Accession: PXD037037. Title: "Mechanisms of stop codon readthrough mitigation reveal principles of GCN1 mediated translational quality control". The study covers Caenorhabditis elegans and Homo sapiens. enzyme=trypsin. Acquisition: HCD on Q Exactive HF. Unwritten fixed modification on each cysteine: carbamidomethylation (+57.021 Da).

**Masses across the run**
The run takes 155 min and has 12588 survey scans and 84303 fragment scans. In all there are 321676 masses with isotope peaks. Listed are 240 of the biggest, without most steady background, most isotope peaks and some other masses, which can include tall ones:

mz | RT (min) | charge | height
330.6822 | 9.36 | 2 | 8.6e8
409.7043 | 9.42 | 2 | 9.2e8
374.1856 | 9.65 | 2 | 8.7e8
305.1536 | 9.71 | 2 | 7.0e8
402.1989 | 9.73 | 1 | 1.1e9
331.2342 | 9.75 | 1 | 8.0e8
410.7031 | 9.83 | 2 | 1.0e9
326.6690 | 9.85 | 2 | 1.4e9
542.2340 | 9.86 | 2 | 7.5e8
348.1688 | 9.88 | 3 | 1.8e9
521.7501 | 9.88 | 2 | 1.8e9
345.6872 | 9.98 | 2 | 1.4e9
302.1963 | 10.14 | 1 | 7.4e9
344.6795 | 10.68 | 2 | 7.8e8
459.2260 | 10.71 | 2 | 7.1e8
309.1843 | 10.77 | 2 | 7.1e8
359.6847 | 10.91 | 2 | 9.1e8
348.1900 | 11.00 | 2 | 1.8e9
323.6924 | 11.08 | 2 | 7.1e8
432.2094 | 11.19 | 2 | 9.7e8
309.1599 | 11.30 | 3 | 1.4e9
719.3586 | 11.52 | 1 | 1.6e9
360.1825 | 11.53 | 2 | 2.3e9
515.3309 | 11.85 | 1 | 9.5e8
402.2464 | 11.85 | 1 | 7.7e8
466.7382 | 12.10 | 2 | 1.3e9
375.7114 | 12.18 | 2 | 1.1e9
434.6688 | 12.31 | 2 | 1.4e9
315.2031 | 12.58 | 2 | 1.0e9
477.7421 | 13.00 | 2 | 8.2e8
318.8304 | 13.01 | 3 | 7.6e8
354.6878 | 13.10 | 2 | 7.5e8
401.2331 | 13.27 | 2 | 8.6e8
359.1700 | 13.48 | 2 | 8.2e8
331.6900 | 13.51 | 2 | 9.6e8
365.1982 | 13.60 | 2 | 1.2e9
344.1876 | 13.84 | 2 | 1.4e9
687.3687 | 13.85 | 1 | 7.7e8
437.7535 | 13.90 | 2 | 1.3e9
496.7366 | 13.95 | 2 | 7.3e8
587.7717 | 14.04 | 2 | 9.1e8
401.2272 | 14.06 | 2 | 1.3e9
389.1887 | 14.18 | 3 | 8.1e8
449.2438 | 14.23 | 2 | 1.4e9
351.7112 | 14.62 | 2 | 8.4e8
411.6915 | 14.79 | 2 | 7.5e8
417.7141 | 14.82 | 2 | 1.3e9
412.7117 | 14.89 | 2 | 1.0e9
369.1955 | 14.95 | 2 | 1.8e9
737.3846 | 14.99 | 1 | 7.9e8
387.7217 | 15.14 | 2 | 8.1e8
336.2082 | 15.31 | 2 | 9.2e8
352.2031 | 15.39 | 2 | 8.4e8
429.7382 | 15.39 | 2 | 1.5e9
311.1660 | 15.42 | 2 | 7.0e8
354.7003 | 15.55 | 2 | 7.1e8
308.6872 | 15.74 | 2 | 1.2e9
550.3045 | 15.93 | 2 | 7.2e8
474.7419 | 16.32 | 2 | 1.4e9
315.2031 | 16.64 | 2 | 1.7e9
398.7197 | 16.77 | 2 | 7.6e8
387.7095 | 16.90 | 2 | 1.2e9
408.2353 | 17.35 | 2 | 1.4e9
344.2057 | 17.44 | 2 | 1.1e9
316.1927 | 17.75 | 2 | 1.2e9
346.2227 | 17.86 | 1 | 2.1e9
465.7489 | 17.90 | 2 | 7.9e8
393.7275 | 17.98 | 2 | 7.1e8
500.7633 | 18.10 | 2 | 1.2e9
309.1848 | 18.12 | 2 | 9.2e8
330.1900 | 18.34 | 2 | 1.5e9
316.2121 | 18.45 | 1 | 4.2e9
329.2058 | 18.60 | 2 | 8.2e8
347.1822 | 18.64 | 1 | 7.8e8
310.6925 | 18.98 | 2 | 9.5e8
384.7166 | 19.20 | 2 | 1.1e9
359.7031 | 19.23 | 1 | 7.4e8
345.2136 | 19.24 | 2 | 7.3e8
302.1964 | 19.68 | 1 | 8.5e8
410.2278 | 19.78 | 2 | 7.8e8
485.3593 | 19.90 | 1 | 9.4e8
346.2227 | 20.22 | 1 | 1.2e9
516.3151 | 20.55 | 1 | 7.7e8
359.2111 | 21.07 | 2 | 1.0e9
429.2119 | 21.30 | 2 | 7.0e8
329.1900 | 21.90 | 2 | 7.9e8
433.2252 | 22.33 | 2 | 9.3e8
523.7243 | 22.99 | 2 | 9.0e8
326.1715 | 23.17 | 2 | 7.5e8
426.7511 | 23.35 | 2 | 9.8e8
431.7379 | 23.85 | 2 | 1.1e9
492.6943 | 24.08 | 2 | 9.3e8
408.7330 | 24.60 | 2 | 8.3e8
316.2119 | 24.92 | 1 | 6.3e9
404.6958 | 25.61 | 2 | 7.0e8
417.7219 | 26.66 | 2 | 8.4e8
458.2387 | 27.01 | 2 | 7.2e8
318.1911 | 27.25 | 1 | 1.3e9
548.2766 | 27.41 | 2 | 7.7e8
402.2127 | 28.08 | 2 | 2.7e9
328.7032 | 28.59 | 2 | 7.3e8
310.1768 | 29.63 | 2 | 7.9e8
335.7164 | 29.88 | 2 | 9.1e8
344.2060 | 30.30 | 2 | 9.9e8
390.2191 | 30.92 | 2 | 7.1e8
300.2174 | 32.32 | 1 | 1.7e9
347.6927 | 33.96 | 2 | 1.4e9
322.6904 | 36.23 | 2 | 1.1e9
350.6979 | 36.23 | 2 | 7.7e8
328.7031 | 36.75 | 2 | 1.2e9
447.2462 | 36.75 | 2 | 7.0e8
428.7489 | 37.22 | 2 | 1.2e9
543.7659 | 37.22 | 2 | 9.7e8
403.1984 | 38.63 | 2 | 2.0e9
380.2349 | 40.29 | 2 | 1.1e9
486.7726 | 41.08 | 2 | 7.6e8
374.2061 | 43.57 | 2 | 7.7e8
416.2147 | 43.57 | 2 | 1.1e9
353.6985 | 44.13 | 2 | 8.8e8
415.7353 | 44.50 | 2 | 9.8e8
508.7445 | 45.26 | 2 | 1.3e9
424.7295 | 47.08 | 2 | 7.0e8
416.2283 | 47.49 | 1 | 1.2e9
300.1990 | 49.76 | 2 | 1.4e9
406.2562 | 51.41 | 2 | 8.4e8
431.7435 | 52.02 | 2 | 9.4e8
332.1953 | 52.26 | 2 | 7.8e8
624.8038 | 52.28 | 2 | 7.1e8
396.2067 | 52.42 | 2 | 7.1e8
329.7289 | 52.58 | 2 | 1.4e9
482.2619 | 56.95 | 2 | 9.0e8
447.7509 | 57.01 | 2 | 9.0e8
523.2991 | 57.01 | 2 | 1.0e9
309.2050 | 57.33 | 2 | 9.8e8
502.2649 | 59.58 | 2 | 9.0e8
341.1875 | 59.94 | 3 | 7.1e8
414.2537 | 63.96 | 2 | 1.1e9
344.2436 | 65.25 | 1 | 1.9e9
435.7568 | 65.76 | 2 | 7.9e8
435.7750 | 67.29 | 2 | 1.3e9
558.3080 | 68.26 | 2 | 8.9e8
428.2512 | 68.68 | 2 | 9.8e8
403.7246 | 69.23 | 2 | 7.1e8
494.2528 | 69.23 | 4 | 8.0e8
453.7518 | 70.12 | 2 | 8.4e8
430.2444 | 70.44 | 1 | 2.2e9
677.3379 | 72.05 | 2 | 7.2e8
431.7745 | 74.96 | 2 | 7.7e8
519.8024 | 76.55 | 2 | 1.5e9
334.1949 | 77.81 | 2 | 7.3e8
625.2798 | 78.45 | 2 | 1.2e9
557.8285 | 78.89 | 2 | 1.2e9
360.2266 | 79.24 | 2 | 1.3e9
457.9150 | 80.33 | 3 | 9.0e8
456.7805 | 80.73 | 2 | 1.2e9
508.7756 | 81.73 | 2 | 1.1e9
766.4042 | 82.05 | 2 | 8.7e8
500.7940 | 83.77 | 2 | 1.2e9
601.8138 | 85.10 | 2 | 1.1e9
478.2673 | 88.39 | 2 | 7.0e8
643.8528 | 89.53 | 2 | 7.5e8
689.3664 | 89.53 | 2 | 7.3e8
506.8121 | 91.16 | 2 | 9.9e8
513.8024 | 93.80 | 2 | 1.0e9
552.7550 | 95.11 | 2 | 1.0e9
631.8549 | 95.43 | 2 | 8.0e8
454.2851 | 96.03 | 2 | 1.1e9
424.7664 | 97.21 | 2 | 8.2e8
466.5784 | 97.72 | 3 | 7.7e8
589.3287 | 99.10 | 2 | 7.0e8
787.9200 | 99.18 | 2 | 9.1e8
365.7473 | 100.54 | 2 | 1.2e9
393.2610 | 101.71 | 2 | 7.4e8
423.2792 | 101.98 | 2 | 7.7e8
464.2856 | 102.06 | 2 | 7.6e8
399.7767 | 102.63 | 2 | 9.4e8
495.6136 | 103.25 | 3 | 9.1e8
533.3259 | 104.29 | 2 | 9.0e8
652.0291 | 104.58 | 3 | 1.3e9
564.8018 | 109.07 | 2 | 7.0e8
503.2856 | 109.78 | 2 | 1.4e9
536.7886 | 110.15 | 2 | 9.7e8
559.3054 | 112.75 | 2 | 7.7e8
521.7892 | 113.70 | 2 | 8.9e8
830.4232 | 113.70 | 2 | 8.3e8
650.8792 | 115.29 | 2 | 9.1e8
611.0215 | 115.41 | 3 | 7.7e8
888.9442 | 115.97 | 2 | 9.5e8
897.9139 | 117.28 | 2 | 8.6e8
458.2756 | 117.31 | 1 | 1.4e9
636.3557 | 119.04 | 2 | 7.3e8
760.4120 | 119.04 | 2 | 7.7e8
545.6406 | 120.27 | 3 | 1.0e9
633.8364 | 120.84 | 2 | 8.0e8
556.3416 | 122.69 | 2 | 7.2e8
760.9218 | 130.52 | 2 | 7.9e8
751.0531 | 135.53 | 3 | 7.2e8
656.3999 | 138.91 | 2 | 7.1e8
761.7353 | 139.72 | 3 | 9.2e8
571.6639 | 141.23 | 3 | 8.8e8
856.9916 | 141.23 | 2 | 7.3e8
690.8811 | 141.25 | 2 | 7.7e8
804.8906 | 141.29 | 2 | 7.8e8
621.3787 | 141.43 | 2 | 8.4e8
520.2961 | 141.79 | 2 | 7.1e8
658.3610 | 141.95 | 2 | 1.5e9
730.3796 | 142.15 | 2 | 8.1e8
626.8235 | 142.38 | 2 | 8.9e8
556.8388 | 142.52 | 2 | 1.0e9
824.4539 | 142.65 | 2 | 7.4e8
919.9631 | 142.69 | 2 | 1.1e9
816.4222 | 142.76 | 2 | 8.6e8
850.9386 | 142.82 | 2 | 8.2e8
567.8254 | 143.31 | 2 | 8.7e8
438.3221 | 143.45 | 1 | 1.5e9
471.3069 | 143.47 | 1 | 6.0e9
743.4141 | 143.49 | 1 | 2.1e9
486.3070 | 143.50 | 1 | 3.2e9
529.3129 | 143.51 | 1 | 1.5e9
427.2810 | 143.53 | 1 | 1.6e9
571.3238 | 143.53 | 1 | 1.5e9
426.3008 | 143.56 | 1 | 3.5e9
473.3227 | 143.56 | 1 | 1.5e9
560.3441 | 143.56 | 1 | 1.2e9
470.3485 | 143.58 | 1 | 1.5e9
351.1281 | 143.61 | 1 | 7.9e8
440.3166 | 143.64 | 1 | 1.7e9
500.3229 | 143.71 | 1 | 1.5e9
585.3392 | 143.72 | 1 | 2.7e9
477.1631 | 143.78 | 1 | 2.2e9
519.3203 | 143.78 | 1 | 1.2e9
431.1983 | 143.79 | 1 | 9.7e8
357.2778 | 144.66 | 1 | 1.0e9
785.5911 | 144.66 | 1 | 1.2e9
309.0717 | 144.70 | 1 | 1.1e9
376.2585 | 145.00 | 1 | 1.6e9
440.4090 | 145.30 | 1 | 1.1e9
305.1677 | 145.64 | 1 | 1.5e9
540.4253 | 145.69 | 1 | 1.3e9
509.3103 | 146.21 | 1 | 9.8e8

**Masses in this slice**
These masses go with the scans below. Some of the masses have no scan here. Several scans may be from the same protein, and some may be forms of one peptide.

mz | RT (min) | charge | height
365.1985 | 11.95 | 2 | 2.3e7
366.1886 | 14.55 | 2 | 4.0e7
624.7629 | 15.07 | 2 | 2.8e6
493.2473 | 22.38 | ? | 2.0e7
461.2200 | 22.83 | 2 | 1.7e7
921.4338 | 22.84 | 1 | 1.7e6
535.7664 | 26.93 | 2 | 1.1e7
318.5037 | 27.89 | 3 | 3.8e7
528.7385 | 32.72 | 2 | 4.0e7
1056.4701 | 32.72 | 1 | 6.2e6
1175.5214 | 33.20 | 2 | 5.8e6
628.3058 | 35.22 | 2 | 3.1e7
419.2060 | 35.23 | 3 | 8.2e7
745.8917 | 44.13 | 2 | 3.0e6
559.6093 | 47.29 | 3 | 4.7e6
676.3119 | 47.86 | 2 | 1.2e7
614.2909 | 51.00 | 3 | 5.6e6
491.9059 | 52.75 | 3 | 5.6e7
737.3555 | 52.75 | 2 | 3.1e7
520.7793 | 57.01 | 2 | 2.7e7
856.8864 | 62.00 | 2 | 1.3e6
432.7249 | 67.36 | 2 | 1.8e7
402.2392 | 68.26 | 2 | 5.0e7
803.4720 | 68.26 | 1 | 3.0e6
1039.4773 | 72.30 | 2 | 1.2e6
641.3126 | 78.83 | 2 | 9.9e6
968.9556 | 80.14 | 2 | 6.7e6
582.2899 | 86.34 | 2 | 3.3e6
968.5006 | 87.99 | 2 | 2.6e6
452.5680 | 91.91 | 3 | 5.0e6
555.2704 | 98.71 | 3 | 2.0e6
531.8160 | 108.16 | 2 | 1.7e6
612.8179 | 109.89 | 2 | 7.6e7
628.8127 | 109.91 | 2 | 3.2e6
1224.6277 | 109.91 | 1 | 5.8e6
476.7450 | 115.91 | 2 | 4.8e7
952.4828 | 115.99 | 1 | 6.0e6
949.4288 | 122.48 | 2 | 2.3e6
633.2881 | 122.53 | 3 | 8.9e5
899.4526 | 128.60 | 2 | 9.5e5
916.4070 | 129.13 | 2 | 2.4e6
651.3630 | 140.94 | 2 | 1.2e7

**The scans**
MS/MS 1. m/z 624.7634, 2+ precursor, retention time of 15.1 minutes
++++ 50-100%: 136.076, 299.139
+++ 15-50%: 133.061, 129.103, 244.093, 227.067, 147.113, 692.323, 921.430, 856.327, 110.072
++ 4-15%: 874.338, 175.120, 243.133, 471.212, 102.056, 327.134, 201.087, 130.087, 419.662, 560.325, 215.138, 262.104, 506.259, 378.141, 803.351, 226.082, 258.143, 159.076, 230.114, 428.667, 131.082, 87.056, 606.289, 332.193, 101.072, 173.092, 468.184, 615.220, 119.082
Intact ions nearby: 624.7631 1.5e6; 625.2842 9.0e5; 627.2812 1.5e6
Peak assignments: 133.061 is y1 +N, 262.104 is y2 +E, 468.184 is b4, 615.220 is b5 +M[+15.9949], 874.338 is b8 +TGT, 244.093 is y2-H2O, 378.141 is b7-H2O++, 856.327 is b8-H2O, 428.667 is b8-H2O++, 87.056 is imm. N, 102.056 is imm. E, 110.072 is imm. H
Plausible peptides:
1) HSNEM[+15.9949]TGTIEN 99%
Source protein: Uncharacterized protein C44B7.5 (C44B7.5, Q18594)

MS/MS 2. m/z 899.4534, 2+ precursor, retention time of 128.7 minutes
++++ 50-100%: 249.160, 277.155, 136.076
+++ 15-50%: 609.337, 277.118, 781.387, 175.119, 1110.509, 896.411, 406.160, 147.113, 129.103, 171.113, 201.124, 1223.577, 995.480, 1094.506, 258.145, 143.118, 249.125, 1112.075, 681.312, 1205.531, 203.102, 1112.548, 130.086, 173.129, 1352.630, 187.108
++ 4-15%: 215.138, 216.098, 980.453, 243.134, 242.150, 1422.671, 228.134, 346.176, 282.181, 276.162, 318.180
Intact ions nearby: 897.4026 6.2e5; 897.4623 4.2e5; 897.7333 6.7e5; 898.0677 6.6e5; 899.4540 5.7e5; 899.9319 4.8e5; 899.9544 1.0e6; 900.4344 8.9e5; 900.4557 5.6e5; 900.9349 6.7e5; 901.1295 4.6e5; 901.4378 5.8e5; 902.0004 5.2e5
Peak assignments: 147.113 is y1 +K, 681.312 is y5, 980.453 is y8 +GEI, 1094.506 is y9 +N, 1422.671 is y12 +SLQ, 277.155 is b2 +YI, 129.103 is y1-H2O, 130.086 is y1-NH3, 258.145 is y2-H2O, 1205.531 is y10-NH3, 249.160 is a2, 406.160 is EEF internal, 136.076 is imm. Y
Plausible peptides:
1) YIVSLQNGEIEEFEK 90%
Source protein: Flavin-containing monooxygenase (fmo-4, G5EDG8)
Likely also present: AVFEELDVDGDGYITR, 2+, precursor 899.93. Ions: 171.113 is b2, 175.119 is y1, 318.180 is b3, 609.337 is y5, 781.387 is y7, 896.411 is y8, 995.480 is y9, 1110.509 is y10, 1352.630 is y12

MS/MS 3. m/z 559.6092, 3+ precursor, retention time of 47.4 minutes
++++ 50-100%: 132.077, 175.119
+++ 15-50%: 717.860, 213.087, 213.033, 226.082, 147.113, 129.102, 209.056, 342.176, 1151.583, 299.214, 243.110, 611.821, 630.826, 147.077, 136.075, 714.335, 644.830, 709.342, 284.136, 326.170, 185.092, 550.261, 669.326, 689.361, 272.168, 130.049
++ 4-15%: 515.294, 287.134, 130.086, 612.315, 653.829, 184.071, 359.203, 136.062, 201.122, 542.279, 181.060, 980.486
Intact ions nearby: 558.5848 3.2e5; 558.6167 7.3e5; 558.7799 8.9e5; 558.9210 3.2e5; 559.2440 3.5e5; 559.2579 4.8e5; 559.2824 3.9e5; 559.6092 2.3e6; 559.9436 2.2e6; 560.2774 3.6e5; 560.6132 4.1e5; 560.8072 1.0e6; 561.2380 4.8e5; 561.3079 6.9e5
Peak assignments: 147.077 is y1 +Q, 284.136 is y2 +H, 611.821 is y10++, 669.326 is y11++ +D, 717.860 is y12++ +P, 243.110 is b2 +NQ, 1151.583 is b10, 130.049 is y1-NH3, 709.342 is y12-NH3++, 226.082 is b2-NH3, 550.261 is b5-H2O, 326.170 is PDL internal
Plausible peptides:
1) NQPDLANIREQNHQ 90%
Source protein: Uncharacterized protein F08B12.4 (F08B12.4, Q19191)

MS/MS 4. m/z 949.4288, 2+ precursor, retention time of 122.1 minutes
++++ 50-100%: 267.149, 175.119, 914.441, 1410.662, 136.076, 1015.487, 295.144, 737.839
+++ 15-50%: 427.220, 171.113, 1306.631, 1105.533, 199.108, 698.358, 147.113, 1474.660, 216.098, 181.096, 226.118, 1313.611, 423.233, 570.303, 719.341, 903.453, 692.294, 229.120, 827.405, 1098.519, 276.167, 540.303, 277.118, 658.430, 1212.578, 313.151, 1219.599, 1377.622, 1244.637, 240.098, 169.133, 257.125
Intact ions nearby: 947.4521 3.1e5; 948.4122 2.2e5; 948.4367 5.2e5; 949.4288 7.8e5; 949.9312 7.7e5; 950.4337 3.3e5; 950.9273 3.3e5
Peak assignments: 175.119 is y1 +R, 276.167 is y2 +T, 423.233 is y3 +F, 570.303 is y4 +F, 698.358 is y5 +Q, 827.405 is y6 +E, 914.441 is y7 +S, 1015.487 is y8 +T, 1377.622 is y11 +TNM[+15.9949], 1474.660 is y12 +P, 737.839 is y12++, 295.144 is b2 +FF, 1098.519 is y9-CH4SO, 1313.611 is y11-CH4SO, 1410.662 is y12-CH4SO, 267.149 is a2, 171.113 is PT-CO internal, 181.096 is PT-H2O internal, 199.108 is PT internal, 216.098 is TN internal, 277.118 is FE internal, 313.151 is PTN internal
Plausible peptides:
1) FFEPTNM[+15.9949]TSEQFFTR 99%
Source protein: AP-2 complex subunit alpha (apa-2, Q22601)

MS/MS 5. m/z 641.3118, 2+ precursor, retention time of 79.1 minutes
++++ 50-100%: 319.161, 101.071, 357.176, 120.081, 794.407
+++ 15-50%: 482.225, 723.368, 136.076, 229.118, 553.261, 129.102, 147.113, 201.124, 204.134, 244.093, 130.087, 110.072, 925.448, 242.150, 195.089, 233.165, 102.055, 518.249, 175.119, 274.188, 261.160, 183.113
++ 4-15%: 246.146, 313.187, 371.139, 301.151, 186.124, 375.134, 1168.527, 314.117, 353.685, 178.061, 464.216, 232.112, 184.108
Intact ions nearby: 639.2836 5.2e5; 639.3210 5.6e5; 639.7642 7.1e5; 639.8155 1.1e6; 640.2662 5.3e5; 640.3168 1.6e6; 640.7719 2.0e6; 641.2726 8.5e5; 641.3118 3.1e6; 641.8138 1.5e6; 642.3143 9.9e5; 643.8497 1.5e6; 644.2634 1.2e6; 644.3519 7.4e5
Peak assignments: 147.113 is y1 +K, 204.134 is y2 +G, 319.161 is y3 +N[+0.9840], 482.225 is y4 +Y, 553.261 is y5 +A, 723.368 is y7 +GL, 794.407 is y8 +A, 925.448 is y9 +M, 1168.527 is y11 +DQ, 229.118 is b2 +LD, 357.176 is b3 +Q, 129.102 is y1-H2O, 130.087 is y1-NH3, 186.124 is y2-H2O, 301.151 is y3-H2O, 464.216 is y4-H2O, 201.124 is a2, 242.150 is AGL internal, 244.093 is DQ internal, 313.187 is AGLA internal, 375.134 is DQM internal, 101.071 is imm. Q, 136.076 is imm. Y
Plausible peptides:
1) LDQMAGLAYN[+0.9840]GK 99%
Source protein: Uncharacterized protein C44B7.5 (C44B7.5, Q18594)

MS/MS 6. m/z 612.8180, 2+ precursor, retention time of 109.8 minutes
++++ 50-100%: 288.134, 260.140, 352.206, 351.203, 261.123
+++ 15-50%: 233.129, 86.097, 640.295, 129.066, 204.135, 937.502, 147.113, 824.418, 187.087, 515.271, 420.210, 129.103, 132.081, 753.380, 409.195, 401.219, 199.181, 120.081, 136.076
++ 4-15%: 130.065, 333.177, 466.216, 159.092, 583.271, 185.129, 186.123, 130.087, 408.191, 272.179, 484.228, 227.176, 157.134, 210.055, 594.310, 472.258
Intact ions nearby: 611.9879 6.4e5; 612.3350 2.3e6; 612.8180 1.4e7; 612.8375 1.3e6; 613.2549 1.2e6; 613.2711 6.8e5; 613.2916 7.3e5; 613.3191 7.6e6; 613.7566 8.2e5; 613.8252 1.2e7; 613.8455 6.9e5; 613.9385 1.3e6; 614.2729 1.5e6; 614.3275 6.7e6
Peak assignments: 147.113 is y1 +K, 333.177 is y3 +AD, 420.210 is y4 +S, 583.271 is y5 +Y, 640.295 is y6 +G, 753.380 is y7 +I, 824.418 is y8 +A, 937.502 is y9 +L, 288.134 is b2 +TW, 401.219 is b3 +L, 472.258 is b4 +A, 129.103 is y1-H2O, 130.087 is y1-NH3, 260.140 is a2, 157.134 is LA-CO internal, 185.129 is LA internal, 86.097 is imm. L/I, 136.076 is imm. Y, 159.092 is imm. W
Plausible peptides:
1) TWLAIGYSADK 99%
Source protein: Uncharacterized protein C44B7.5 (C44B7.5, Q18594)

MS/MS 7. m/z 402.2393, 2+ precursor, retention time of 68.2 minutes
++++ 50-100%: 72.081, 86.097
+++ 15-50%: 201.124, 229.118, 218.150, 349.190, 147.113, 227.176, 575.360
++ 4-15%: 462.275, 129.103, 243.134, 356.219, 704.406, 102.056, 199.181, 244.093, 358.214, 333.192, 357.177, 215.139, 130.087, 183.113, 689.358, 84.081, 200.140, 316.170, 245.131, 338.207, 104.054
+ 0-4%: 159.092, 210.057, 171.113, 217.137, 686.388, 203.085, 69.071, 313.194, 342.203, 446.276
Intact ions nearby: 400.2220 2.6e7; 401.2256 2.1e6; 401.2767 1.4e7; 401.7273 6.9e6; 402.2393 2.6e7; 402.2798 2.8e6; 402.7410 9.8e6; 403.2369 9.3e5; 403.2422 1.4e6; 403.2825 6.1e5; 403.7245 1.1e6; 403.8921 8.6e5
Peak assignments: 147.113 is y1 +K, 218.150 is y2 +A, 349.190 is y3 +M, 462.275 is y4 +L, 575.360 is y5 +I, 704.406 is y6 +E, 229.118 is b2 +VE, 342.203 is b3 +I, 129.103 is y1-H2O, 130.087 is y1-NH3, 200.140 is y2-H2O, 686.388 is y6-H2O, 201.124 is a2, 199.181 is IL-CO internal, 203.085 is MA internal, 215.139 is EI-CO internal, 217.137 is LM-CO internal, 227.176 is IL internal, 243.134 is EI internal, 245.131 is LM internal, 316.170 is LMA internal, 338.207 is EIL-H2O internal, 356.219 is EIL internal, 358.214 is ILM internal, 72.081 is imm. V, 84.081 is imm. K-NH3, 86.097 is imm. L/I, 102.056 is imm. E, 104.054 is imm. M
Plausible peptides:
1) VEILMAK 99%
Source protein: Uncharacterized protein C44B7.5 (C44B7.5, Q18594)

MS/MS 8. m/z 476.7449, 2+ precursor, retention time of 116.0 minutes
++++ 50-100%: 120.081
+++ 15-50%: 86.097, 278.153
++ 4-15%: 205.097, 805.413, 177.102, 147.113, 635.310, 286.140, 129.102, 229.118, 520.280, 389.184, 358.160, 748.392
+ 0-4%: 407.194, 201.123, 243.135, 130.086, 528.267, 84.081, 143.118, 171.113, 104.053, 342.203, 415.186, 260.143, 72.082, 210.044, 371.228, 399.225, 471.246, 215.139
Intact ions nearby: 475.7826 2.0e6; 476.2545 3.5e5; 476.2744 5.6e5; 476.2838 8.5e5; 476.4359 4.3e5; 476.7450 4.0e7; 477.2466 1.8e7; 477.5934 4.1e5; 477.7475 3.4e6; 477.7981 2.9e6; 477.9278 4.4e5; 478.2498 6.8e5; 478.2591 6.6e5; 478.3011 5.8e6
Peak assignments: 147.113 is y1 +K, 278.153 is y2 +M, 407.194 is y3 +E, 520.280 is y4 +L, 635.310 is y5 +D, 748.392 is y6 +L, 805.413 is y7 +G, 205.097 is b2 +FG, 129.102 is y1-H2O, 130.086 is y1-NH3, 260.143 is y2-H2O, 389.184 is y3-H2O, 177.102 is a2, 143.118 is GL-CO internal, 171.113 is GL internal, 201.123 is LD-CO internal, 215.139 is LE-CO internal, 229.118 is LD internal, 243.135 is LE internal, 286.140 is GLD internal, 342.203 is LDL internal, 358.160 is DLE internal, 399.225 is GLDL internal, 471.246 is LDLE internal, 84.081 is imm. K-NH3, 86.097 is imm. L/I, 104.053 is imm. M, 120.081 is imm. F
Plausible peptides:
1) FGLDLEMK 99%
Source protein: Uncharacterized protein C44B7.5 (C44B7.5, Q18594)

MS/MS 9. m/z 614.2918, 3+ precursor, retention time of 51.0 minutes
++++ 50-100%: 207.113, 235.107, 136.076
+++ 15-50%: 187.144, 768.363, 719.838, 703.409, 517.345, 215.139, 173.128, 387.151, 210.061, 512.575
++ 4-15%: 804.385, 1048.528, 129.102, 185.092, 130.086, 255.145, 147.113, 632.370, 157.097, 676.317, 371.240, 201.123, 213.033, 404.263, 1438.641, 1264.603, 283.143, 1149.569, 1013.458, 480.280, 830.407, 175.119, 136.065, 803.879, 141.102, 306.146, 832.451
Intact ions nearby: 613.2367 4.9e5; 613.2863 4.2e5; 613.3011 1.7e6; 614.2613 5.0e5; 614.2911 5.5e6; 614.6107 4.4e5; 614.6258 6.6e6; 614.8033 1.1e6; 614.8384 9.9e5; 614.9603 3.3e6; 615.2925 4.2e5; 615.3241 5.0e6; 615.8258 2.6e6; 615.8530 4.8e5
Peak assignments: 147.113 is y1 +K, 404.263 is y3 +TR, 517.345 is y4 +L, 632.370 is y5 +D, 703.409 is y6 +A, 832.451 is y7 +E, 1048.528 is y9 +SE, 1149.569 is y10 +T, 1264.603 is y11 +D, 676.317 is y12++ +S, 719.838 is y13++ +S, 768.363 is y14++ +P, 512.575 is y14+++, 803.879 is y15++ +A, 235.107 is b2 +AY, 306.146 is b3 +A, 129.102 is y1-H2O, 130.086 is y1-NH3, 207.113 is a2, 157.097 is PS-CO internal, 185.092 is PS internal, 187.144 is LT-CO internal, 215.139 is LT internal, 371.240 is LTR internal, 387.151 is PSSD internal, 136.076 is imm. Y, 804.385 is y15++ iso1
Plausible peptides:
1) AYAPSSDTSEEADLTRK 99%
Source protein: WD_REPEATS_REGION domain-containing protein (sec-31, G5EFY6)

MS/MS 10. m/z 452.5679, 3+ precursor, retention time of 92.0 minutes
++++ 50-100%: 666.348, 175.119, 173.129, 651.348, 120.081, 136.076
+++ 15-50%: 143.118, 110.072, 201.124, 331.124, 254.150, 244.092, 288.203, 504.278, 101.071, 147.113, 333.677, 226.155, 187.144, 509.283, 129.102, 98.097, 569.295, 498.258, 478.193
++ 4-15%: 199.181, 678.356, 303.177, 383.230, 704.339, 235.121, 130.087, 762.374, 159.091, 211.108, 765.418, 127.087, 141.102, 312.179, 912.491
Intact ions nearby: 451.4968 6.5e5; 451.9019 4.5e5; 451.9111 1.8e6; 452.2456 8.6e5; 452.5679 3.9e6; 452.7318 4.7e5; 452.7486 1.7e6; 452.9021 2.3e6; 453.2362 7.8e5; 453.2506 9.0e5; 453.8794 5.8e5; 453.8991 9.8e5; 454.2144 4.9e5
Peak assignments: 175.119 is y1 +R, 312.179 is y2 +H, 498.258 is y3 +W, 569.295 is y4 +A, 666.348 is y5 +P, 333.677 is y5++, 765.418 is y6 +V, 912.491 is y7 +F, 201.124 is b2 +IS, 173.129 is a2, 244.092 is DQ internal, 331.124 is SDQ internal, 478.193 is SDQF internal, 101.071 is imm. Q, 110.072 is imm. H, 120.081 is imm. F, 159.091 is imm. W
Plausible peptides:
1) ISDQFVPAWHR 99%
Source protein: WD_REPEATS_REGION domain-containing protein (sec-31, G5EFY6)

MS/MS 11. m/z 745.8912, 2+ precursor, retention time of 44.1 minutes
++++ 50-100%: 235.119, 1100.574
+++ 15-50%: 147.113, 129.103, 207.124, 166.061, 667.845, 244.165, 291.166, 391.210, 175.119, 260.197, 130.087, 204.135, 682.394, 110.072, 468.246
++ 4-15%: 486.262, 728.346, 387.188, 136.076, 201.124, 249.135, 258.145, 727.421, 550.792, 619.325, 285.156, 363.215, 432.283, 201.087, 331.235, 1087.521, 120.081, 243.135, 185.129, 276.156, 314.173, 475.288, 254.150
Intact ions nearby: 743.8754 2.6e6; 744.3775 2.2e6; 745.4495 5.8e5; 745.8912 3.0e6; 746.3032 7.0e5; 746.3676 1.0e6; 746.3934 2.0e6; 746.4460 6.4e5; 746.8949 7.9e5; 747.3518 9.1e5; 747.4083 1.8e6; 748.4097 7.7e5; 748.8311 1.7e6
Peak assignments: 147.113 is y1 +K, 204.135 is y2 +G, 291.166 is y3 +S, 475.288 is y5 +AL, 1100.574 is y12, 550.792 is y12++, 619.325 is y13++ +H, 667.845 is y14++ +P, 254.150 is b3 +GVP, 391.210 is b4 +H, 1087.521 is b12, 130.087 is y1-NH3, 129.103 is a2, 363.215 is a4, 185.129 is AL internal, 201.124 is LS internal, 207.124 is PH-CO internal, 235.119 is PH internal, 258.145 is LSG internal, 110.072 is imm. H
Plausible peptides:
1) GVPHPNSAAGQALSGK 99%
Source protein: Uncharacterized protein F08B12.4 (F08B12.4, Q19191)

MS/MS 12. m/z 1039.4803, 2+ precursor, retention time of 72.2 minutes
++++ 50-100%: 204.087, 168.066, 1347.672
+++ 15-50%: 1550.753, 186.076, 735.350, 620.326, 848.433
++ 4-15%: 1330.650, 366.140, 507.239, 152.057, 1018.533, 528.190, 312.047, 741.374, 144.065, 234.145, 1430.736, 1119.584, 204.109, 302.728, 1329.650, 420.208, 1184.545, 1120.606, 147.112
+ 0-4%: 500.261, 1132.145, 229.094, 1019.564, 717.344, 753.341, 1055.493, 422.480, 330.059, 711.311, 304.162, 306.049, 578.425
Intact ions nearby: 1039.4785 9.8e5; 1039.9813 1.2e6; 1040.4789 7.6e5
Peak assignments: 147.112 is y1 +K, 234.145 is y2 +S, 420.208 is y4 +GE, 507.239 is y5 +S, 620.326 is y6 +L, 735.350 is y7 +D, 848.433 is y8 +I, 1018.533 is y10 +GI, 1119.584 is y11 +T, 229.094 is b2 +NN, 717.344 is y7-H2O, 1184.545 is b12-NH3, 144.065 is oxonium HexNAc fragment, 168.066 is oxonium HexNAc-2H2O, 186.076 is oxonium HexNAc-H2O, 204.087 is oxonium HexNAc, 366.140 is oxonium HexHexNAc, 528.190 is oxonium Hex2HexNAc, 1347.672 is Y0, 1550.753 is Y1
Plausible peptides:
1) N[+730.2644]NTGIIDLSGESK 90%
Source protein: Uncharacterized protein C44B7.5 (C44B7.5, Q18594)

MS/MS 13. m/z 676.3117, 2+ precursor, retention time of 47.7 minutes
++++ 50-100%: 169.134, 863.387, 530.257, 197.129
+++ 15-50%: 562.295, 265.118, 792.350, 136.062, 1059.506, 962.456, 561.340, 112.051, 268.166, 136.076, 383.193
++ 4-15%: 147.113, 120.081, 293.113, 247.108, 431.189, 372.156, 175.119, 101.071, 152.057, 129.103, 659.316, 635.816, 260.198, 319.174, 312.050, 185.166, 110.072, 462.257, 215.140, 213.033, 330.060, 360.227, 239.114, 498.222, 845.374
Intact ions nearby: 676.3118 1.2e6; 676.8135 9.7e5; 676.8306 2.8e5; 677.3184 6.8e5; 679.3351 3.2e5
Peak assignments: 147.113 is y1 +K, 260.198 is y2 +L, 462.257 is y4 +SD, 431.189 is b4, 530.257 is b5 +V, 129.103 is y1-H2O, 101.071 is a1
Plausible peptides:
1) QSSQVPDM[+15.9949]SDLK as its M+1 isotope 35%
2) other 65%
Source protein: Uncharacterized protein F07F6.4 (F07F6.4, Q09531), if the peptide is right

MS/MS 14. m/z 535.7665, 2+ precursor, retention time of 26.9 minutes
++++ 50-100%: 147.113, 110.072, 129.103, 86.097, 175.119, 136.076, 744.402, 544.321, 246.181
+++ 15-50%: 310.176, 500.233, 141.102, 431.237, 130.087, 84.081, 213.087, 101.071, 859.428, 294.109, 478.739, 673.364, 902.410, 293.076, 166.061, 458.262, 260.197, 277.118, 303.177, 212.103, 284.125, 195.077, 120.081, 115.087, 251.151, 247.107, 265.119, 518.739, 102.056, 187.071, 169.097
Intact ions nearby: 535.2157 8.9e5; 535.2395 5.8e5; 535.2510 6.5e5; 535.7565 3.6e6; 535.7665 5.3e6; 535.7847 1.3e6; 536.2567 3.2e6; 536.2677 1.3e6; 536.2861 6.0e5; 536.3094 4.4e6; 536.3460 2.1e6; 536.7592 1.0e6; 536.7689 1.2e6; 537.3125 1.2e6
Peak assignments: 175.119 is y1 +R, 303.177 is y2 +Q, 431.237 is y3 +Q, 544.321 is y4 +L, 673.364 is y5 +E, 744.402 is y6 +A, 859.428 is y7 +D, 478.739 is y8++ +P, 212.103 is b2 +NP, 195.077 is b2-NH3, 284.125 is PDA internal, 86.097 is imm. L/I, 101.071 is imm. Q, 102.056 is imm. E
Plausible peptides:
1) NPDAELQQR 99%
Source protein: AP-2 complex subunit alpha (apa-2, Q22601)

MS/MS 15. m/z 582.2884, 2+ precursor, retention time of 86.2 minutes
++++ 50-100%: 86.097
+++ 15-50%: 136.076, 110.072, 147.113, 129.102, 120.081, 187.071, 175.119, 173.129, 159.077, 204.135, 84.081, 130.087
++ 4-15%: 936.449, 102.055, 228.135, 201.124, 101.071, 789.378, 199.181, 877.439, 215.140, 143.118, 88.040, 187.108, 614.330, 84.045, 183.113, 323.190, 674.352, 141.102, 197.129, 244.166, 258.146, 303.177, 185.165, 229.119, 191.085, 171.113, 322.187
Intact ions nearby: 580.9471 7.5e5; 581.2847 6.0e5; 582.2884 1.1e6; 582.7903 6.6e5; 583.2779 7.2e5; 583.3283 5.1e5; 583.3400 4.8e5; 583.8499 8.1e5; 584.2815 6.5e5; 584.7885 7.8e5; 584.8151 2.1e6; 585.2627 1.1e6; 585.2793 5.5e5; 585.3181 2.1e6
Peak assignments: 175.119 is y1 +R, 303.177 is y2 +Q, 674.352 is y5 +EIE, 789.378 is y6 +D, 936.449 is y7 +F, 228.135 is b2 +IN, 84.045 is imm. E-H2O, 86.097 is imm. L/I, 88.040 is imm. D, 101.071 is imm. Q, 102.055 is imm. E, 120.081 is imm. F
Plausible peptides:
1) INFDEIEQR 99%
Source protein: Uncharacterized protein F07F6.4 (F07F6.4, Q09531)

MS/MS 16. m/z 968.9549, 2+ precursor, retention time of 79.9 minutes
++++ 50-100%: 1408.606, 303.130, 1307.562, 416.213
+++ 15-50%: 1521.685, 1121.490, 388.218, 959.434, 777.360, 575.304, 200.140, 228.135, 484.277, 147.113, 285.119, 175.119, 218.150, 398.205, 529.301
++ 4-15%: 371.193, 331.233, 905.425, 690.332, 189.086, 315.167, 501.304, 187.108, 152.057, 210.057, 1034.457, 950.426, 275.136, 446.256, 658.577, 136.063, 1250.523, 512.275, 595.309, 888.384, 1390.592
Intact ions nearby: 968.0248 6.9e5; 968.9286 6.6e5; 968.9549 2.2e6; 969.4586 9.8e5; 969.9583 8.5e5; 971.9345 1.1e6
Peak assignments: 147.113 is y1 +K, 218.150 is y2 +A, 331.233 is y3 +L, 446.256 is y4 +D, 575.304 is y5 +E, 690.332 is y6 +D, 777.360 is y7 +S, 905.425 is y8 +Q, 1034.457 is y9 +E, 1121.490 is y10 +S, 1250.523 is y11 +E, 1307.562 is y12 +G, 1408.606 is y13 +T, 1521.685 is y14 +L, 189.086 is b2 +TS, 303.130 is b3 +N, 416.213 is b4 +L, 529.301 is b5 +L, 200.140 is y2-H2O, 888.384 is y8-NH3, 1390.592 is y13-H2O, 285.119 is b3-H2O, 398.205 is b4-H2O, 512.275 is b5-NH3, 275.136 is a3, 388.218 is a4, 501.304 is a5, 228.135 is NL internal, 315.167 is SNL internal
Plausible peptides:
1) TSNLLTGESEQSDEDLAK 99%
Source protein: Cleft lip and palate transmembrane protein 1 homolog (CELE_R166.2, Q22003)

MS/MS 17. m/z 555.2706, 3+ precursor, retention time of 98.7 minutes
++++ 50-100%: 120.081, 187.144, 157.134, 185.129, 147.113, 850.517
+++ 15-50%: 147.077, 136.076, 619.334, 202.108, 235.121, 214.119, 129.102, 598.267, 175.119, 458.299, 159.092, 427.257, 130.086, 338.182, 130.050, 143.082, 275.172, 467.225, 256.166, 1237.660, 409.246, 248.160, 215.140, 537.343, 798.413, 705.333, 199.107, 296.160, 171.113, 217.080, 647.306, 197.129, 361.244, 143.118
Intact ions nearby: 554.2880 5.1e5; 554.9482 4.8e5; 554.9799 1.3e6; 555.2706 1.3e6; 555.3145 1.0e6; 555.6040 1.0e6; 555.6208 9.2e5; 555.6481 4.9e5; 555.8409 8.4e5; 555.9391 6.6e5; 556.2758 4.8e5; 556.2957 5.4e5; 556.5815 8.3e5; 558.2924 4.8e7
Peak assignments: 175.119 is y1 +R, 338.182 is y2 +Y, 467.225 is y3 +E, 598.267 is y4 +M, 215.140 is b2 +TI, 197.129 is b2-H2O, 187.144 is a2, 120.081 is imm. F, 136.076 is imm. Y
Plausible peptides:
1) TIPHAVANDFMEYR 90%
Source protein: Flavin-containing monooxygenase (fmo-4, G5EDG8)

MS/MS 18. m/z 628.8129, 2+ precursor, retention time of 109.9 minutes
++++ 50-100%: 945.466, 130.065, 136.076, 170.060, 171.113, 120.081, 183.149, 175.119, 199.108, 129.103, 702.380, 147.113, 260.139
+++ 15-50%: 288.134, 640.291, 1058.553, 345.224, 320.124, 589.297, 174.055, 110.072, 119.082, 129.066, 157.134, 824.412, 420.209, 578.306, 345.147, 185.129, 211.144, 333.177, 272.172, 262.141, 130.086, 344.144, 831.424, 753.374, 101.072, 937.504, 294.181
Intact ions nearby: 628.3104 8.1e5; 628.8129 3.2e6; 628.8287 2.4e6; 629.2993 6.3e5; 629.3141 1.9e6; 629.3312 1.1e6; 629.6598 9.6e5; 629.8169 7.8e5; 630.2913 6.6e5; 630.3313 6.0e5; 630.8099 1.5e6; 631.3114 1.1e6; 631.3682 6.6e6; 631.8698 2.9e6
Relative to scan 6, this peptide measures about 31.99 Da heavier. Recurring here: scan 6's y1, y3, y4, y6, y7, y8 and y9. Shifted by that mass: that scan's b2 to 320.124.
Peak assignments: 147.113 is y1 +K, 262.141 is y2 +D, 333.177 is y3 +A, 420.209 is y4 +S, 640.291 is y6 +GY, 753.374 is y7 +I, 824.412 is y8 +A, 937.504 is y9 +L, 320.124 is b2 +TW[+31.9898], 129.103 is y1-H2O, 130.086 is y1-NH3, 136.076 is imm. Y
Plausible peptides:
1) TW[+31.9898]LAIGYSADK 90%
Source protein: Uncharacterized protein C44B7.5 (C44B7.5, Q18594)

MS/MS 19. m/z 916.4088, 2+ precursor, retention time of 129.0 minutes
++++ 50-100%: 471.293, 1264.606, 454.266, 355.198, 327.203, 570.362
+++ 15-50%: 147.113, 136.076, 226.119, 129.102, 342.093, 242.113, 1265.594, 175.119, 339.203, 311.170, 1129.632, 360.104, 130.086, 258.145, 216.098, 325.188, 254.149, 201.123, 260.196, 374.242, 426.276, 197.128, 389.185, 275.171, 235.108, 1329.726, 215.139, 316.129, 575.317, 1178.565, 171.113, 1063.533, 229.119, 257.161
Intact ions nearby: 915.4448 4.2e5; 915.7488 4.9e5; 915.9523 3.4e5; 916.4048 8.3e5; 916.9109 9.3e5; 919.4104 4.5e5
Peak assignments: 147.113 is y1 +K, 275.171 is y2 +Q, 374.242 is y3 +V, 471.293 is y4 +P, 1063.533 is y9, 1178.565 is y10 +D, 360.104 is b3 +EDD, 129.102 is y1-H2O, 130.086 is y1-NH3, 257.161 is y2-H2O, 258.145 is y2-NH3, 454.266 is y4-NH3, 342.093 is b3-H2O, 325.188 is QPV internal
Plausible peptides:
1) EDDFFDSFETQPVQK 99%
Source protein: Uncharacterized protein F07F6.4 (F07F6.4, Q09531)

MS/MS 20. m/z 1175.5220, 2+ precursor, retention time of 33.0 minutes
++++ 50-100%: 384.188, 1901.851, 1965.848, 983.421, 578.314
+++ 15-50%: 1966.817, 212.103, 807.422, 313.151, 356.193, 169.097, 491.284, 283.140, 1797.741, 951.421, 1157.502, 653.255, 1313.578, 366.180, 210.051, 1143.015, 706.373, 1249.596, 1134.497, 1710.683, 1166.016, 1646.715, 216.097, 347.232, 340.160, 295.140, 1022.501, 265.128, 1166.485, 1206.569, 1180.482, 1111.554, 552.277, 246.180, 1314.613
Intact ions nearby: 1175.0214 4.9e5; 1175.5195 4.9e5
Peak assignments: nothing assigned
Plausible peptides: unassigned

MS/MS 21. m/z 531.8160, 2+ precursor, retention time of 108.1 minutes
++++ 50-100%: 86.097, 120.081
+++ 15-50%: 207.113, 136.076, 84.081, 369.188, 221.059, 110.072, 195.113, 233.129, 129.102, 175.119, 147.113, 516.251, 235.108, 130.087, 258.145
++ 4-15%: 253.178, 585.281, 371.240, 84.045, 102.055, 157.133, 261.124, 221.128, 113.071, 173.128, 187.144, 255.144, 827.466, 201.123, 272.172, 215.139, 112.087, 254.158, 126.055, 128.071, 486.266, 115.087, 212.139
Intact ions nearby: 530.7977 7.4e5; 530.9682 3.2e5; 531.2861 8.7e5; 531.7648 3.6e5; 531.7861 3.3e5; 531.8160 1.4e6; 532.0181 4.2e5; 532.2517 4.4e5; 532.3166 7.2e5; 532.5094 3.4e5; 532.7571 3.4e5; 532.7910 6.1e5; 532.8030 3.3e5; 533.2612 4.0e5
Peak assignments: nothing assigned
Plausible peptides: unknown

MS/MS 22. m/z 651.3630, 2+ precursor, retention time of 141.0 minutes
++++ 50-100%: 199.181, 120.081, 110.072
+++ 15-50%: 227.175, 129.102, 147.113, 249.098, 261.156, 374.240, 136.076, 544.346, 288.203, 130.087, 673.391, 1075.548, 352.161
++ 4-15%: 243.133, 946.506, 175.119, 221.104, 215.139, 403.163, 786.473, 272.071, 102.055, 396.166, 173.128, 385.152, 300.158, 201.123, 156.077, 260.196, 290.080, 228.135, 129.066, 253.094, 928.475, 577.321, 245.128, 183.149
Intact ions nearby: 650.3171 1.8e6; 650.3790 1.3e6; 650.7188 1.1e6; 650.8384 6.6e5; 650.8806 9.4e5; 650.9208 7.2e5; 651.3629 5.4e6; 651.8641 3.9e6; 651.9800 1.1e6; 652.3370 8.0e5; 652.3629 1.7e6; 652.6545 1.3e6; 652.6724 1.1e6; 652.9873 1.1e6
Peak assignments: 147.113 is y1 +K, 261.156 is y2 +N, 374.240 is y3 +L, 544.346 is y5 +GI, 673.391 is y6 +E, 786.473 is y7 +L, 946.506 is y8 +C, 1075.548 is y9 +E, 227.175 is b2 +LL, 928.475 is b8, 129.102 is y1-H2O, 130.087 is y1-NH3, 199.181 is a2, 215.139 is LE-CO internal, 228.135 is LN internal, 243.133 is LE internal, 272.071 is EC-H2O internal, 290.080 is EC internal, 300.158 is LEG internal, 385.152 is LEC-H2O internal, 403.163 is LEC internal, 102.055 is imm. E
Plausible peptides:
1) LLECLEGILNK 99%
Source protein: AP-2 complex subunit alpha (apa-2, Q22601)

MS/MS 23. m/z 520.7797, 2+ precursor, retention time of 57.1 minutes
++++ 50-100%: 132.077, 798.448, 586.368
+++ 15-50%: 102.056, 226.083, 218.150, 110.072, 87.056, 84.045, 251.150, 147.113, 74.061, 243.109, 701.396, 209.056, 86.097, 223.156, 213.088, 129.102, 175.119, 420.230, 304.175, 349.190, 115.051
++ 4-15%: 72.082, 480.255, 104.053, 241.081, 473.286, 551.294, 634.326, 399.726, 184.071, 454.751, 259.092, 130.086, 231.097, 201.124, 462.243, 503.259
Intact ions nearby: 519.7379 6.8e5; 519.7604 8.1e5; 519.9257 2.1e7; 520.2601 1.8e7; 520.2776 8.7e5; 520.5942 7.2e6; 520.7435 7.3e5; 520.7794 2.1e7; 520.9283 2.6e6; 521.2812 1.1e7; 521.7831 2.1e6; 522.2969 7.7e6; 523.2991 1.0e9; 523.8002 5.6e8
Peak assignments: 175.119 is y1 +R, 473.286 is y4 +ANI, 586.368 is y5 +L, 701.396 is y6 +D, 798.448 is y7 +P, 399.726 is y7++, 243.109 is b2 +NQ, 454.751 is y8-H2O++, 226.083 is b2-NH3, 87.056 is a1, 84.045 is imm. Q-NH3, 86.097 is imm. L/I
Plausible peptides:
1) NQPDLANIR 99%
Source protein: Uncharacterized protein F08B12.4 (F08B12.4, Q19191)
Likely also present: HLASAATEEEVAMAK, 3+, precursor 519.93. Ions: 147.113 is y1, 218.150 is y2, 251.150 is b2, 349.190 is y3, 420.230 is y4, 480.255 is b5, 551.294 is b6

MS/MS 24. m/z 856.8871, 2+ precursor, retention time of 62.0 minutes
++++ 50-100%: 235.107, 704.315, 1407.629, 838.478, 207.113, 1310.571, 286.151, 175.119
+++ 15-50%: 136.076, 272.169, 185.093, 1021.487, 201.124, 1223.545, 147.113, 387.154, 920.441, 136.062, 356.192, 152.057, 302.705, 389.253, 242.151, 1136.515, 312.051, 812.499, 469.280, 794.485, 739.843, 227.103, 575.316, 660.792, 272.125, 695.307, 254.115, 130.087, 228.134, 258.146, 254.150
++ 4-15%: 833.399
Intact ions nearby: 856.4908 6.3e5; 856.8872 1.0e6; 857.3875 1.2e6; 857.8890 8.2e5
Compared with scan 9, this peptide measures about 128.09 Da lighter. Shared peaks include that scan's b2. Shifted by that mass: that scan's y4 to 389.253 (y3 here), y6 to 575.316 (y5 here), y9 to 920.441 (y8 here), y10 to 1021.487 (y9 here), y11 to 1136.515 (y10 here).
Peak assignments: 175.119 is y1 +R, 389.253 is y3 +LT, 575.316 is y5 +AD, 833.399 is y7 +EE, 920.441 is y8 +S, 1021.487 is y9 +T, 1136.515 is y10 +D, 1223.545 is y11 +S, 1310.571 is y12 +S, 1407.629 is y13 +P, 704.315 is y13++, 739.843 is y14++ +A, 235.107 is b2 +AY, 695.307 is y13-H2O++, 207.113 is a2, 185.093 is PS internal, 254.115 is PSS-H2O internal, 272.125 is PSS internal, 387.154 is PSSD internal, 136.076 is imm. Y
Plausible peptides:
1) AYAPSSDTSEEADLTR 99%
Source protein: WD_REPEATS_REGION domain-containing protein (sec-31, G5EFY6)

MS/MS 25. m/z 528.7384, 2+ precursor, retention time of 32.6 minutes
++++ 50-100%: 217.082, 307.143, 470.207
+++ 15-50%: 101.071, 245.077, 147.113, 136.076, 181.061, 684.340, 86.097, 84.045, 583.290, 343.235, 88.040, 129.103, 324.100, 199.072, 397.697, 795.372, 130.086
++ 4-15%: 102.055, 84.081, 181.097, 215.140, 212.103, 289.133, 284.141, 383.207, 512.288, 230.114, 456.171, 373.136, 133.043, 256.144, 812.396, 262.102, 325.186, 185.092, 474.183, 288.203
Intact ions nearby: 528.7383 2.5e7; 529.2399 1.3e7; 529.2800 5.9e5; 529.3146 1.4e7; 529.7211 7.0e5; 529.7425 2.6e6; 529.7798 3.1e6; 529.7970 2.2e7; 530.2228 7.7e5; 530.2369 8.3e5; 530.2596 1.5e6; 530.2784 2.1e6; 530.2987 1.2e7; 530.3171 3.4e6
Peak assignments: 147.113 is y1 +K, 307.143 is y2 +C, 470.207 is y3 +Y, 583.290 is y4 +L, 684.340 is y5 +T, 812.396 is y6 +Q, 245.077 is b2 +DE, 373.136 is b3 +Q, 474.183 is b4 +T, 129.103 is y1-H2O, 130.086 is y1-NH3, 289.133 is y2-H2O, 795.372 is y6-NH3, 397.697 is y6-H2O++, 456.171 is b4-H2O, 88.040 is a1, 217.082 is a2, 212.103 is QT-H2O internal, 215.140 is TL internal, 230.114 is QT internal, 324.100 is YC internal, 84.045 is imm. E-H2O, 84.081 is imm. K-NH3, 86.097 is imm. L/I, 101.071 is imm. Q, 102.055 is imm. E, 133.043 is imm. C(cam), 136.076 is imm. Y
Plausible peptides:
1) DEQTLYCK 99%
Source protein: Uncharacterized protein C44B7.5 (C44B7.5, Q18594)

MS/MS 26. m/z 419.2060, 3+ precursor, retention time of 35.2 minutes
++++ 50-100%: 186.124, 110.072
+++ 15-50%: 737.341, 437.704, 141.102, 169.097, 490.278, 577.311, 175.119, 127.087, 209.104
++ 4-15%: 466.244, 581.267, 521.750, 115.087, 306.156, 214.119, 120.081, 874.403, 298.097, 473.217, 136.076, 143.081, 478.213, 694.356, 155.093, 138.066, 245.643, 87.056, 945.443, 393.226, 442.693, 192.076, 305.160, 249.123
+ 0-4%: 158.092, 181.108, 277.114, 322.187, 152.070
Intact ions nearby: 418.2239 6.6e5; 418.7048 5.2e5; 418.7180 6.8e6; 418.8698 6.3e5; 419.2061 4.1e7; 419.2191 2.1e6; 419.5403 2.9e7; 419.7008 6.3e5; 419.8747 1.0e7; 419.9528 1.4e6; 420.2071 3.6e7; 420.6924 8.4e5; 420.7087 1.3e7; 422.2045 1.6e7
Peak assignments: 175.119 is y1 +R, 322.187 is y2 +F, 393.226 is y3 +A, 490.278 is y4 +P, 245.643 is y4++, 577.311 is y5 +S, 737.341 is y6 +C, 874.403 is y7 +H, 437.704 is y7++, 945.443 is y8 +A, 473.217 is y8++, 521.750 is y9++ +P, 214.119 is b2 +NV, 158.092 is y1-NH3, 305.160 is y2-NH3, 87.056 is a1, 186.124 is a2, 141.102 is PA-CO internal, 169.097 is PA internal, 181.108 is AH-CO internal, 209.104 is AH internal, 298.097 is HC internal, 306.156 is PAH internal, 110.072 is imm. H, 120.081 is imm. F
Plausible peptides:
1) NVPAHCSPAFR 99%
Source protein: Small ribosomal subunit protein uS17 (rps-11, Q20206)

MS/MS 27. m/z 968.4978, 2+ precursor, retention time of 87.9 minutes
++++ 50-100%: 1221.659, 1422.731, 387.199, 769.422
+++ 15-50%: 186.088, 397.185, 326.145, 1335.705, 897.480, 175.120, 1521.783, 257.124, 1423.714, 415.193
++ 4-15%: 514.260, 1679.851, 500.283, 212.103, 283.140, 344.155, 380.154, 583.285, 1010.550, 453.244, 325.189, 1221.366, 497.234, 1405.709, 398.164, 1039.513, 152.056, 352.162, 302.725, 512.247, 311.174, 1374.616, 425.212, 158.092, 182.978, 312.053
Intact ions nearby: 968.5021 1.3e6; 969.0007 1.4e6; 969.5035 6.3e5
Peak assignments: 175.120 is y1 +R, 387.199 is y3 +PD, 500.283 is y4 +I, 769.422 is y7 +PTA, 897.480 is y8 +Q, 1010.550 is y9 +I, 1221.659 is y11 +PN, 1335.705 is y12 +N, 1422.731 is y13 +S, 1521.783 is y14 +V, 1679.851 is y16 +SA, 186.088 is b2 +NA, 257.124 is b3 +A, 344.155 is b4 +S, 415.193 is b5 +A, 514.260 is b6 +V, 1039.513 is b11, 1405.709 is y13-NH3, 326.145 is b4-H2O, 397.185 is b5-H2O, 398.164 is b5-NH3, 497.234 is b6-NH3, 583.285 is b7-H2O, 158.092 is a2, 212.103 is NP internal, 325.189 is PNI internal, 453.244 is PNIQ internal
Plausible peptides:
1) NAASAVSNPNIQPTAIPDR 99%
Source protein: WD_REPEATS_REGION domain-containing protein (sec-31, G5EFY6)

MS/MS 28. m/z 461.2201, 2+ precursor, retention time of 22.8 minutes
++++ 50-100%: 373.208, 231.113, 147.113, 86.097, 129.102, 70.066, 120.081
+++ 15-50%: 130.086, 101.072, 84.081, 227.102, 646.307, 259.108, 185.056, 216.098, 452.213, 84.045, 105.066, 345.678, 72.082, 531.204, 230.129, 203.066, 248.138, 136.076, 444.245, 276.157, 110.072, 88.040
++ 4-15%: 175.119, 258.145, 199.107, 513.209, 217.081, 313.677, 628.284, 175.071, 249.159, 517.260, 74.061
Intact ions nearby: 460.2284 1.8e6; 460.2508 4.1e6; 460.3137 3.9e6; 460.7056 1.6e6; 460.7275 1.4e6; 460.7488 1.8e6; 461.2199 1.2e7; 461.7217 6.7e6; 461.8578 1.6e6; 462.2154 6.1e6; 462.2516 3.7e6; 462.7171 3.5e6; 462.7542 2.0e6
Peak assignments: 147.113 is y1 +K, 276.157 is y2 +E, 373.208 is y3 +P, 444.245 is y4 +A, 646.307 is y6 +DS, 129.102 is y1-H2O, 130.086 is y1-NH3, 258.145 is y2-H2O, 259.108 is b2-NH3, 101.072 is a1, 248.138 is a2, 452.213 is prec-H2O++, 175.071 is DS-CO internal, 185.056 is DS-H2O internal, 199.107 is PE-CO internal, 203.066 is DS internal, 227.102 is PE internal, 70.066 is imm. P, 84.045 is imm. E-H2O, 84.081 is imm. K-NH3, 88.040 is imm. D, 120.081 is imm. F
Plausible peptides:
1) QFDSAPEK 99%
Source protein: Cleft lip and palate transmembrane protein 1 homolog (CELE_R166.2, Q22003)

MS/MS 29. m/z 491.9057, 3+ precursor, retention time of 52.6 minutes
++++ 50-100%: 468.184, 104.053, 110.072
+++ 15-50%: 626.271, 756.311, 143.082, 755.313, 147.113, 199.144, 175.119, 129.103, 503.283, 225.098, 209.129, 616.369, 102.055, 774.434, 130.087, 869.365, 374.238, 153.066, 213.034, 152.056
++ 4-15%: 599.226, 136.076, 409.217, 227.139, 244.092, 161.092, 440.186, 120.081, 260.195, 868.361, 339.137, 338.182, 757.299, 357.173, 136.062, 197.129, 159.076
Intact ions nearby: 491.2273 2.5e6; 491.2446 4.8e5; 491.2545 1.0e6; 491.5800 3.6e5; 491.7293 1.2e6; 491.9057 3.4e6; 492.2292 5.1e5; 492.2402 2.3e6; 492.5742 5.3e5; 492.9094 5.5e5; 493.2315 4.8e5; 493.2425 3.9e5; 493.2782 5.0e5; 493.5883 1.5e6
Peak assignments: 147.113 is y1 +K, 260.195 is y2 +I, 374.238 is y3 +N, 503.283 is y4 +E, 616.369 is y5 +I, 774.434 is y7 +GT, 225.098 is b2 +HS, 339.137 is b3 +N, 468.184 is b4 +E, 599.226 is b5 +M, 757.299 is b7 +TG, 129.103 is y1-H2O, 130.087 is y1-NH3, 440.186 is a4, 159.076 is TG internal, 244.092 is NE internal, 102.055 is imm. E, 104.053 is imm. M, 110.072 is imm. H
Plausible peptides:
1) HSNEMTGTIENIK 99%
Source protein: Uncharacterized protein C44B7.5 (C44B7.5, Q18594)

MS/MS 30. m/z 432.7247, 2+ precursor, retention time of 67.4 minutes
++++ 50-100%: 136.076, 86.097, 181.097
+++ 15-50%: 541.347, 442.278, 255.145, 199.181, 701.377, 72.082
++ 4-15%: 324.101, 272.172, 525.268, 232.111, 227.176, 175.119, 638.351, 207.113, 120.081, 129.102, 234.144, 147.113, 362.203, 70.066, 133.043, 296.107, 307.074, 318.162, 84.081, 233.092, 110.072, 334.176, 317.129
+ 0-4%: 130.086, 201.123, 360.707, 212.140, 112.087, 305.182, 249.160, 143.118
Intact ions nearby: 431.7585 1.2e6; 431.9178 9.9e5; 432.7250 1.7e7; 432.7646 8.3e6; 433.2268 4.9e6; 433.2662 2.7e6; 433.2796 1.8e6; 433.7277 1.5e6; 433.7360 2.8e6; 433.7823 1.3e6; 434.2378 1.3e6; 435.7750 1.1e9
Peak assignments: 175.119 is y1 +R, 272.172 is y2 +P, 442.278 is y4 +GL, 541.347 is y5 +V, 701.377 is y6 +C, 324.101 is b2 +YC, 255.145 is y2-NH3, 296.107 is a2, 317.129 is CVG internal, 70.066 is imm. P, 72.082 is imm. V, 86.097 is imm. L/I, 112.087 is imm. R-NH3, 133.043 is imm. C(cam), 136.076 is imm. Y
Plausible peptides:
1) YCVGLPR 99%
Source protein: Uncharacterized protein C44B7.5 (C44B7.5, Q18594)

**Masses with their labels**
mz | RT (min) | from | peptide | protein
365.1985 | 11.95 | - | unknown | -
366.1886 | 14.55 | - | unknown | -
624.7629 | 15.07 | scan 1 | HSNEM[+15.9949]TGTIEN | C44B7.5
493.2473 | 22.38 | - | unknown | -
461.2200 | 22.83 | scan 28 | QFDSAPEK | Cleft lip and palate transmembrane protein 1 homolog (Q22003)
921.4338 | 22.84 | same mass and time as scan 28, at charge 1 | QFDSAPEK | Cleft lip and palate transmembrane protein 1 homolog (Q22003)
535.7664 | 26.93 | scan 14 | NPDAELQQR | apa-2
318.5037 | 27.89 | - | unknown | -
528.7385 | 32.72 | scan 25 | DEQTLYCK | C44B7.5
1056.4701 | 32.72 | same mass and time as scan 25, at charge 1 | DEQTLYCK | C44B7.5
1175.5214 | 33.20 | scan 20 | unknown | -
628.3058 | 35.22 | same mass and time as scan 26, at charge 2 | NVPAHCSPAFR | rps-11
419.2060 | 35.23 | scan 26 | NVPAHCSPAFR | rps-11
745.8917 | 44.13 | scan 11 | GVPHPNSAAGQALSGK | F08B12.4
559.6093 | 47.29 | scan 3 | NQPDLANIREQNHQ | F08B12.4
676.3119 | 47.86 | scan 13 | QSSQVPDM[+15.9949]SDLK as its M+1 isotope (only a guess) | F07F6.4, if the peptide is right
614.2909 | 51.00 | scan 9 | AYAPSSDTSEEADLTRK | sec-31
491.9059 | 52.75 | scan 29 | HSNEMTGTIENIK | C44B7.5
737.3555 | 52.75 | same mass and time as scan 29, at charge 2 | HSNEMTGTIENIK | C44B7.5
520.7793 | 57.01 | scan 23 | NQPDLANIR | F08B12.4
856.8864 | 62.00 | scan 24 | AYAPSSDTSEEADLTR | sec-31
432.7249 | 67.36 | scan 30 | YCVGLPR | C44B7.5
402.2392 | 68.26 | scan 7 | VEILMAK | C44B7.5
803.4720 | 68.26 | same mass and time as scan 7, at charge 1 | VEILMAK | C44B7.5
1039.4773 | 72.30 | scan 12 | N[+730.2644]NTGIIDLSGESK | C44B7.5
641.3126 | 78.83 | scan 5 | LDQMAGLAYN[+0.9840]GK | C44B7.5
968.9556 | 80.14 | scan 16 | TSNLLTGESEQSDEDLAK | Cleft lip and palate transmembrane protein 1 homolog (Q22003)
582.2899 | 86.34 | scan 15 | INFDEIEQR | F07F6.4
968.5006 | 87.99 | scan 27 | NAASAVSNPNIQPTAIPDR | sec-31
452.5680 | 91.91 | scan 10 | ISDQFVPAWHR | sec-31
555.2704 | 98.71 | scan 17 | TIPHAVANDFMEYR | fmo-4
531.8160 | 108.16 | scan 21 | unknown | -
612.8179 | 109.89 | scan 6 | TWLAIGYSADK | C44B7.5
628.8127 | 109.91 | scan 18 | TW[+31.9898]LAIGYSADK | C44B7.5
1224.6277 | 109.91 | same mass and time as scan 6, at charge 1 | TWLAIGYSADK | C44B7.5
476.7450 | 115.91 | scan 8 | FGLDLEMK | C44B7.5
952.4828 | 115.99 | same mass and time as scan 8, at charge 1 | FGLDLEMK | C44B7.5
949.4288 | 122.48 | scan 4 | FFEPTNM[+15.9949]TSEQFFTR | apa-2
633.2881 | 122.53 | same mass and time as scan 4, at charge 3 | FFEPTNM[+15.9949]TSEQFFTR | apa-2
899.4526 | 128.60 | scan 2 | YIVSLQNGEIEEFEK | fmo-4
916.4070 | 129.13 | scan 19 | EDDFFDSFETQPVQK | F07F6.4
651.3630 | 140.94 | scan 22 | LLECLEGILNK | apa-2

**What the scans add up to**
- Scans 1, 5, 6, 7, 8, 12, 18, 25, 29 and 30: 9 peptides of Uncharacterized protein C44B7.5 (C44B7.5, Q18594). These scans cover residues 37-43, 76-86, 108-132, 139-146, 151-158, 175-181 and 197-209 of its 236 residues.
- Scans 2 and 17: 2 peptides of Flavin-containing monooxygenase (fmo-4, G5EDG8). These scans cover residues 119-133 and 235-248 of its 568 residues.
- Scans 3, 11 and 23: 3 peptides of Uncharacterized protein F08B12.4 (F08B12.4, Q19191). These scans cover residues 13-28 and 89-102 of its 102 residues.
- Scans 4, 14 and 22: 3 peptides of AP-2 complex subunit alpha (apa-2, Q22601). These scans cover residues 279-289, 570-578 and 812-826 of its 925 residues.
- Scans 9, 10, 24 and 27: 4 peptides of WD_REPEATS_REGION domain-containing protein (sec-31, G5EFY6). These scans cover residues 347-357, 426-442 and 477-495 of its 1083 residues.
- Scans 15 and 19: 2 peptides of Uncharacterized protein F07F6.4 (F07F6.4, Q09531). These scans cover residues 230-238 and 384-398 of its 529 residues. Scan 13 may belong here too.
- Scans 16 and 28: 2 peptides of Cleft lip and palate transmembrane protein 1 homolog (CELE_R166.2, Q22003). These scans cover residues 92-99 and 183-200 of its 618 residues.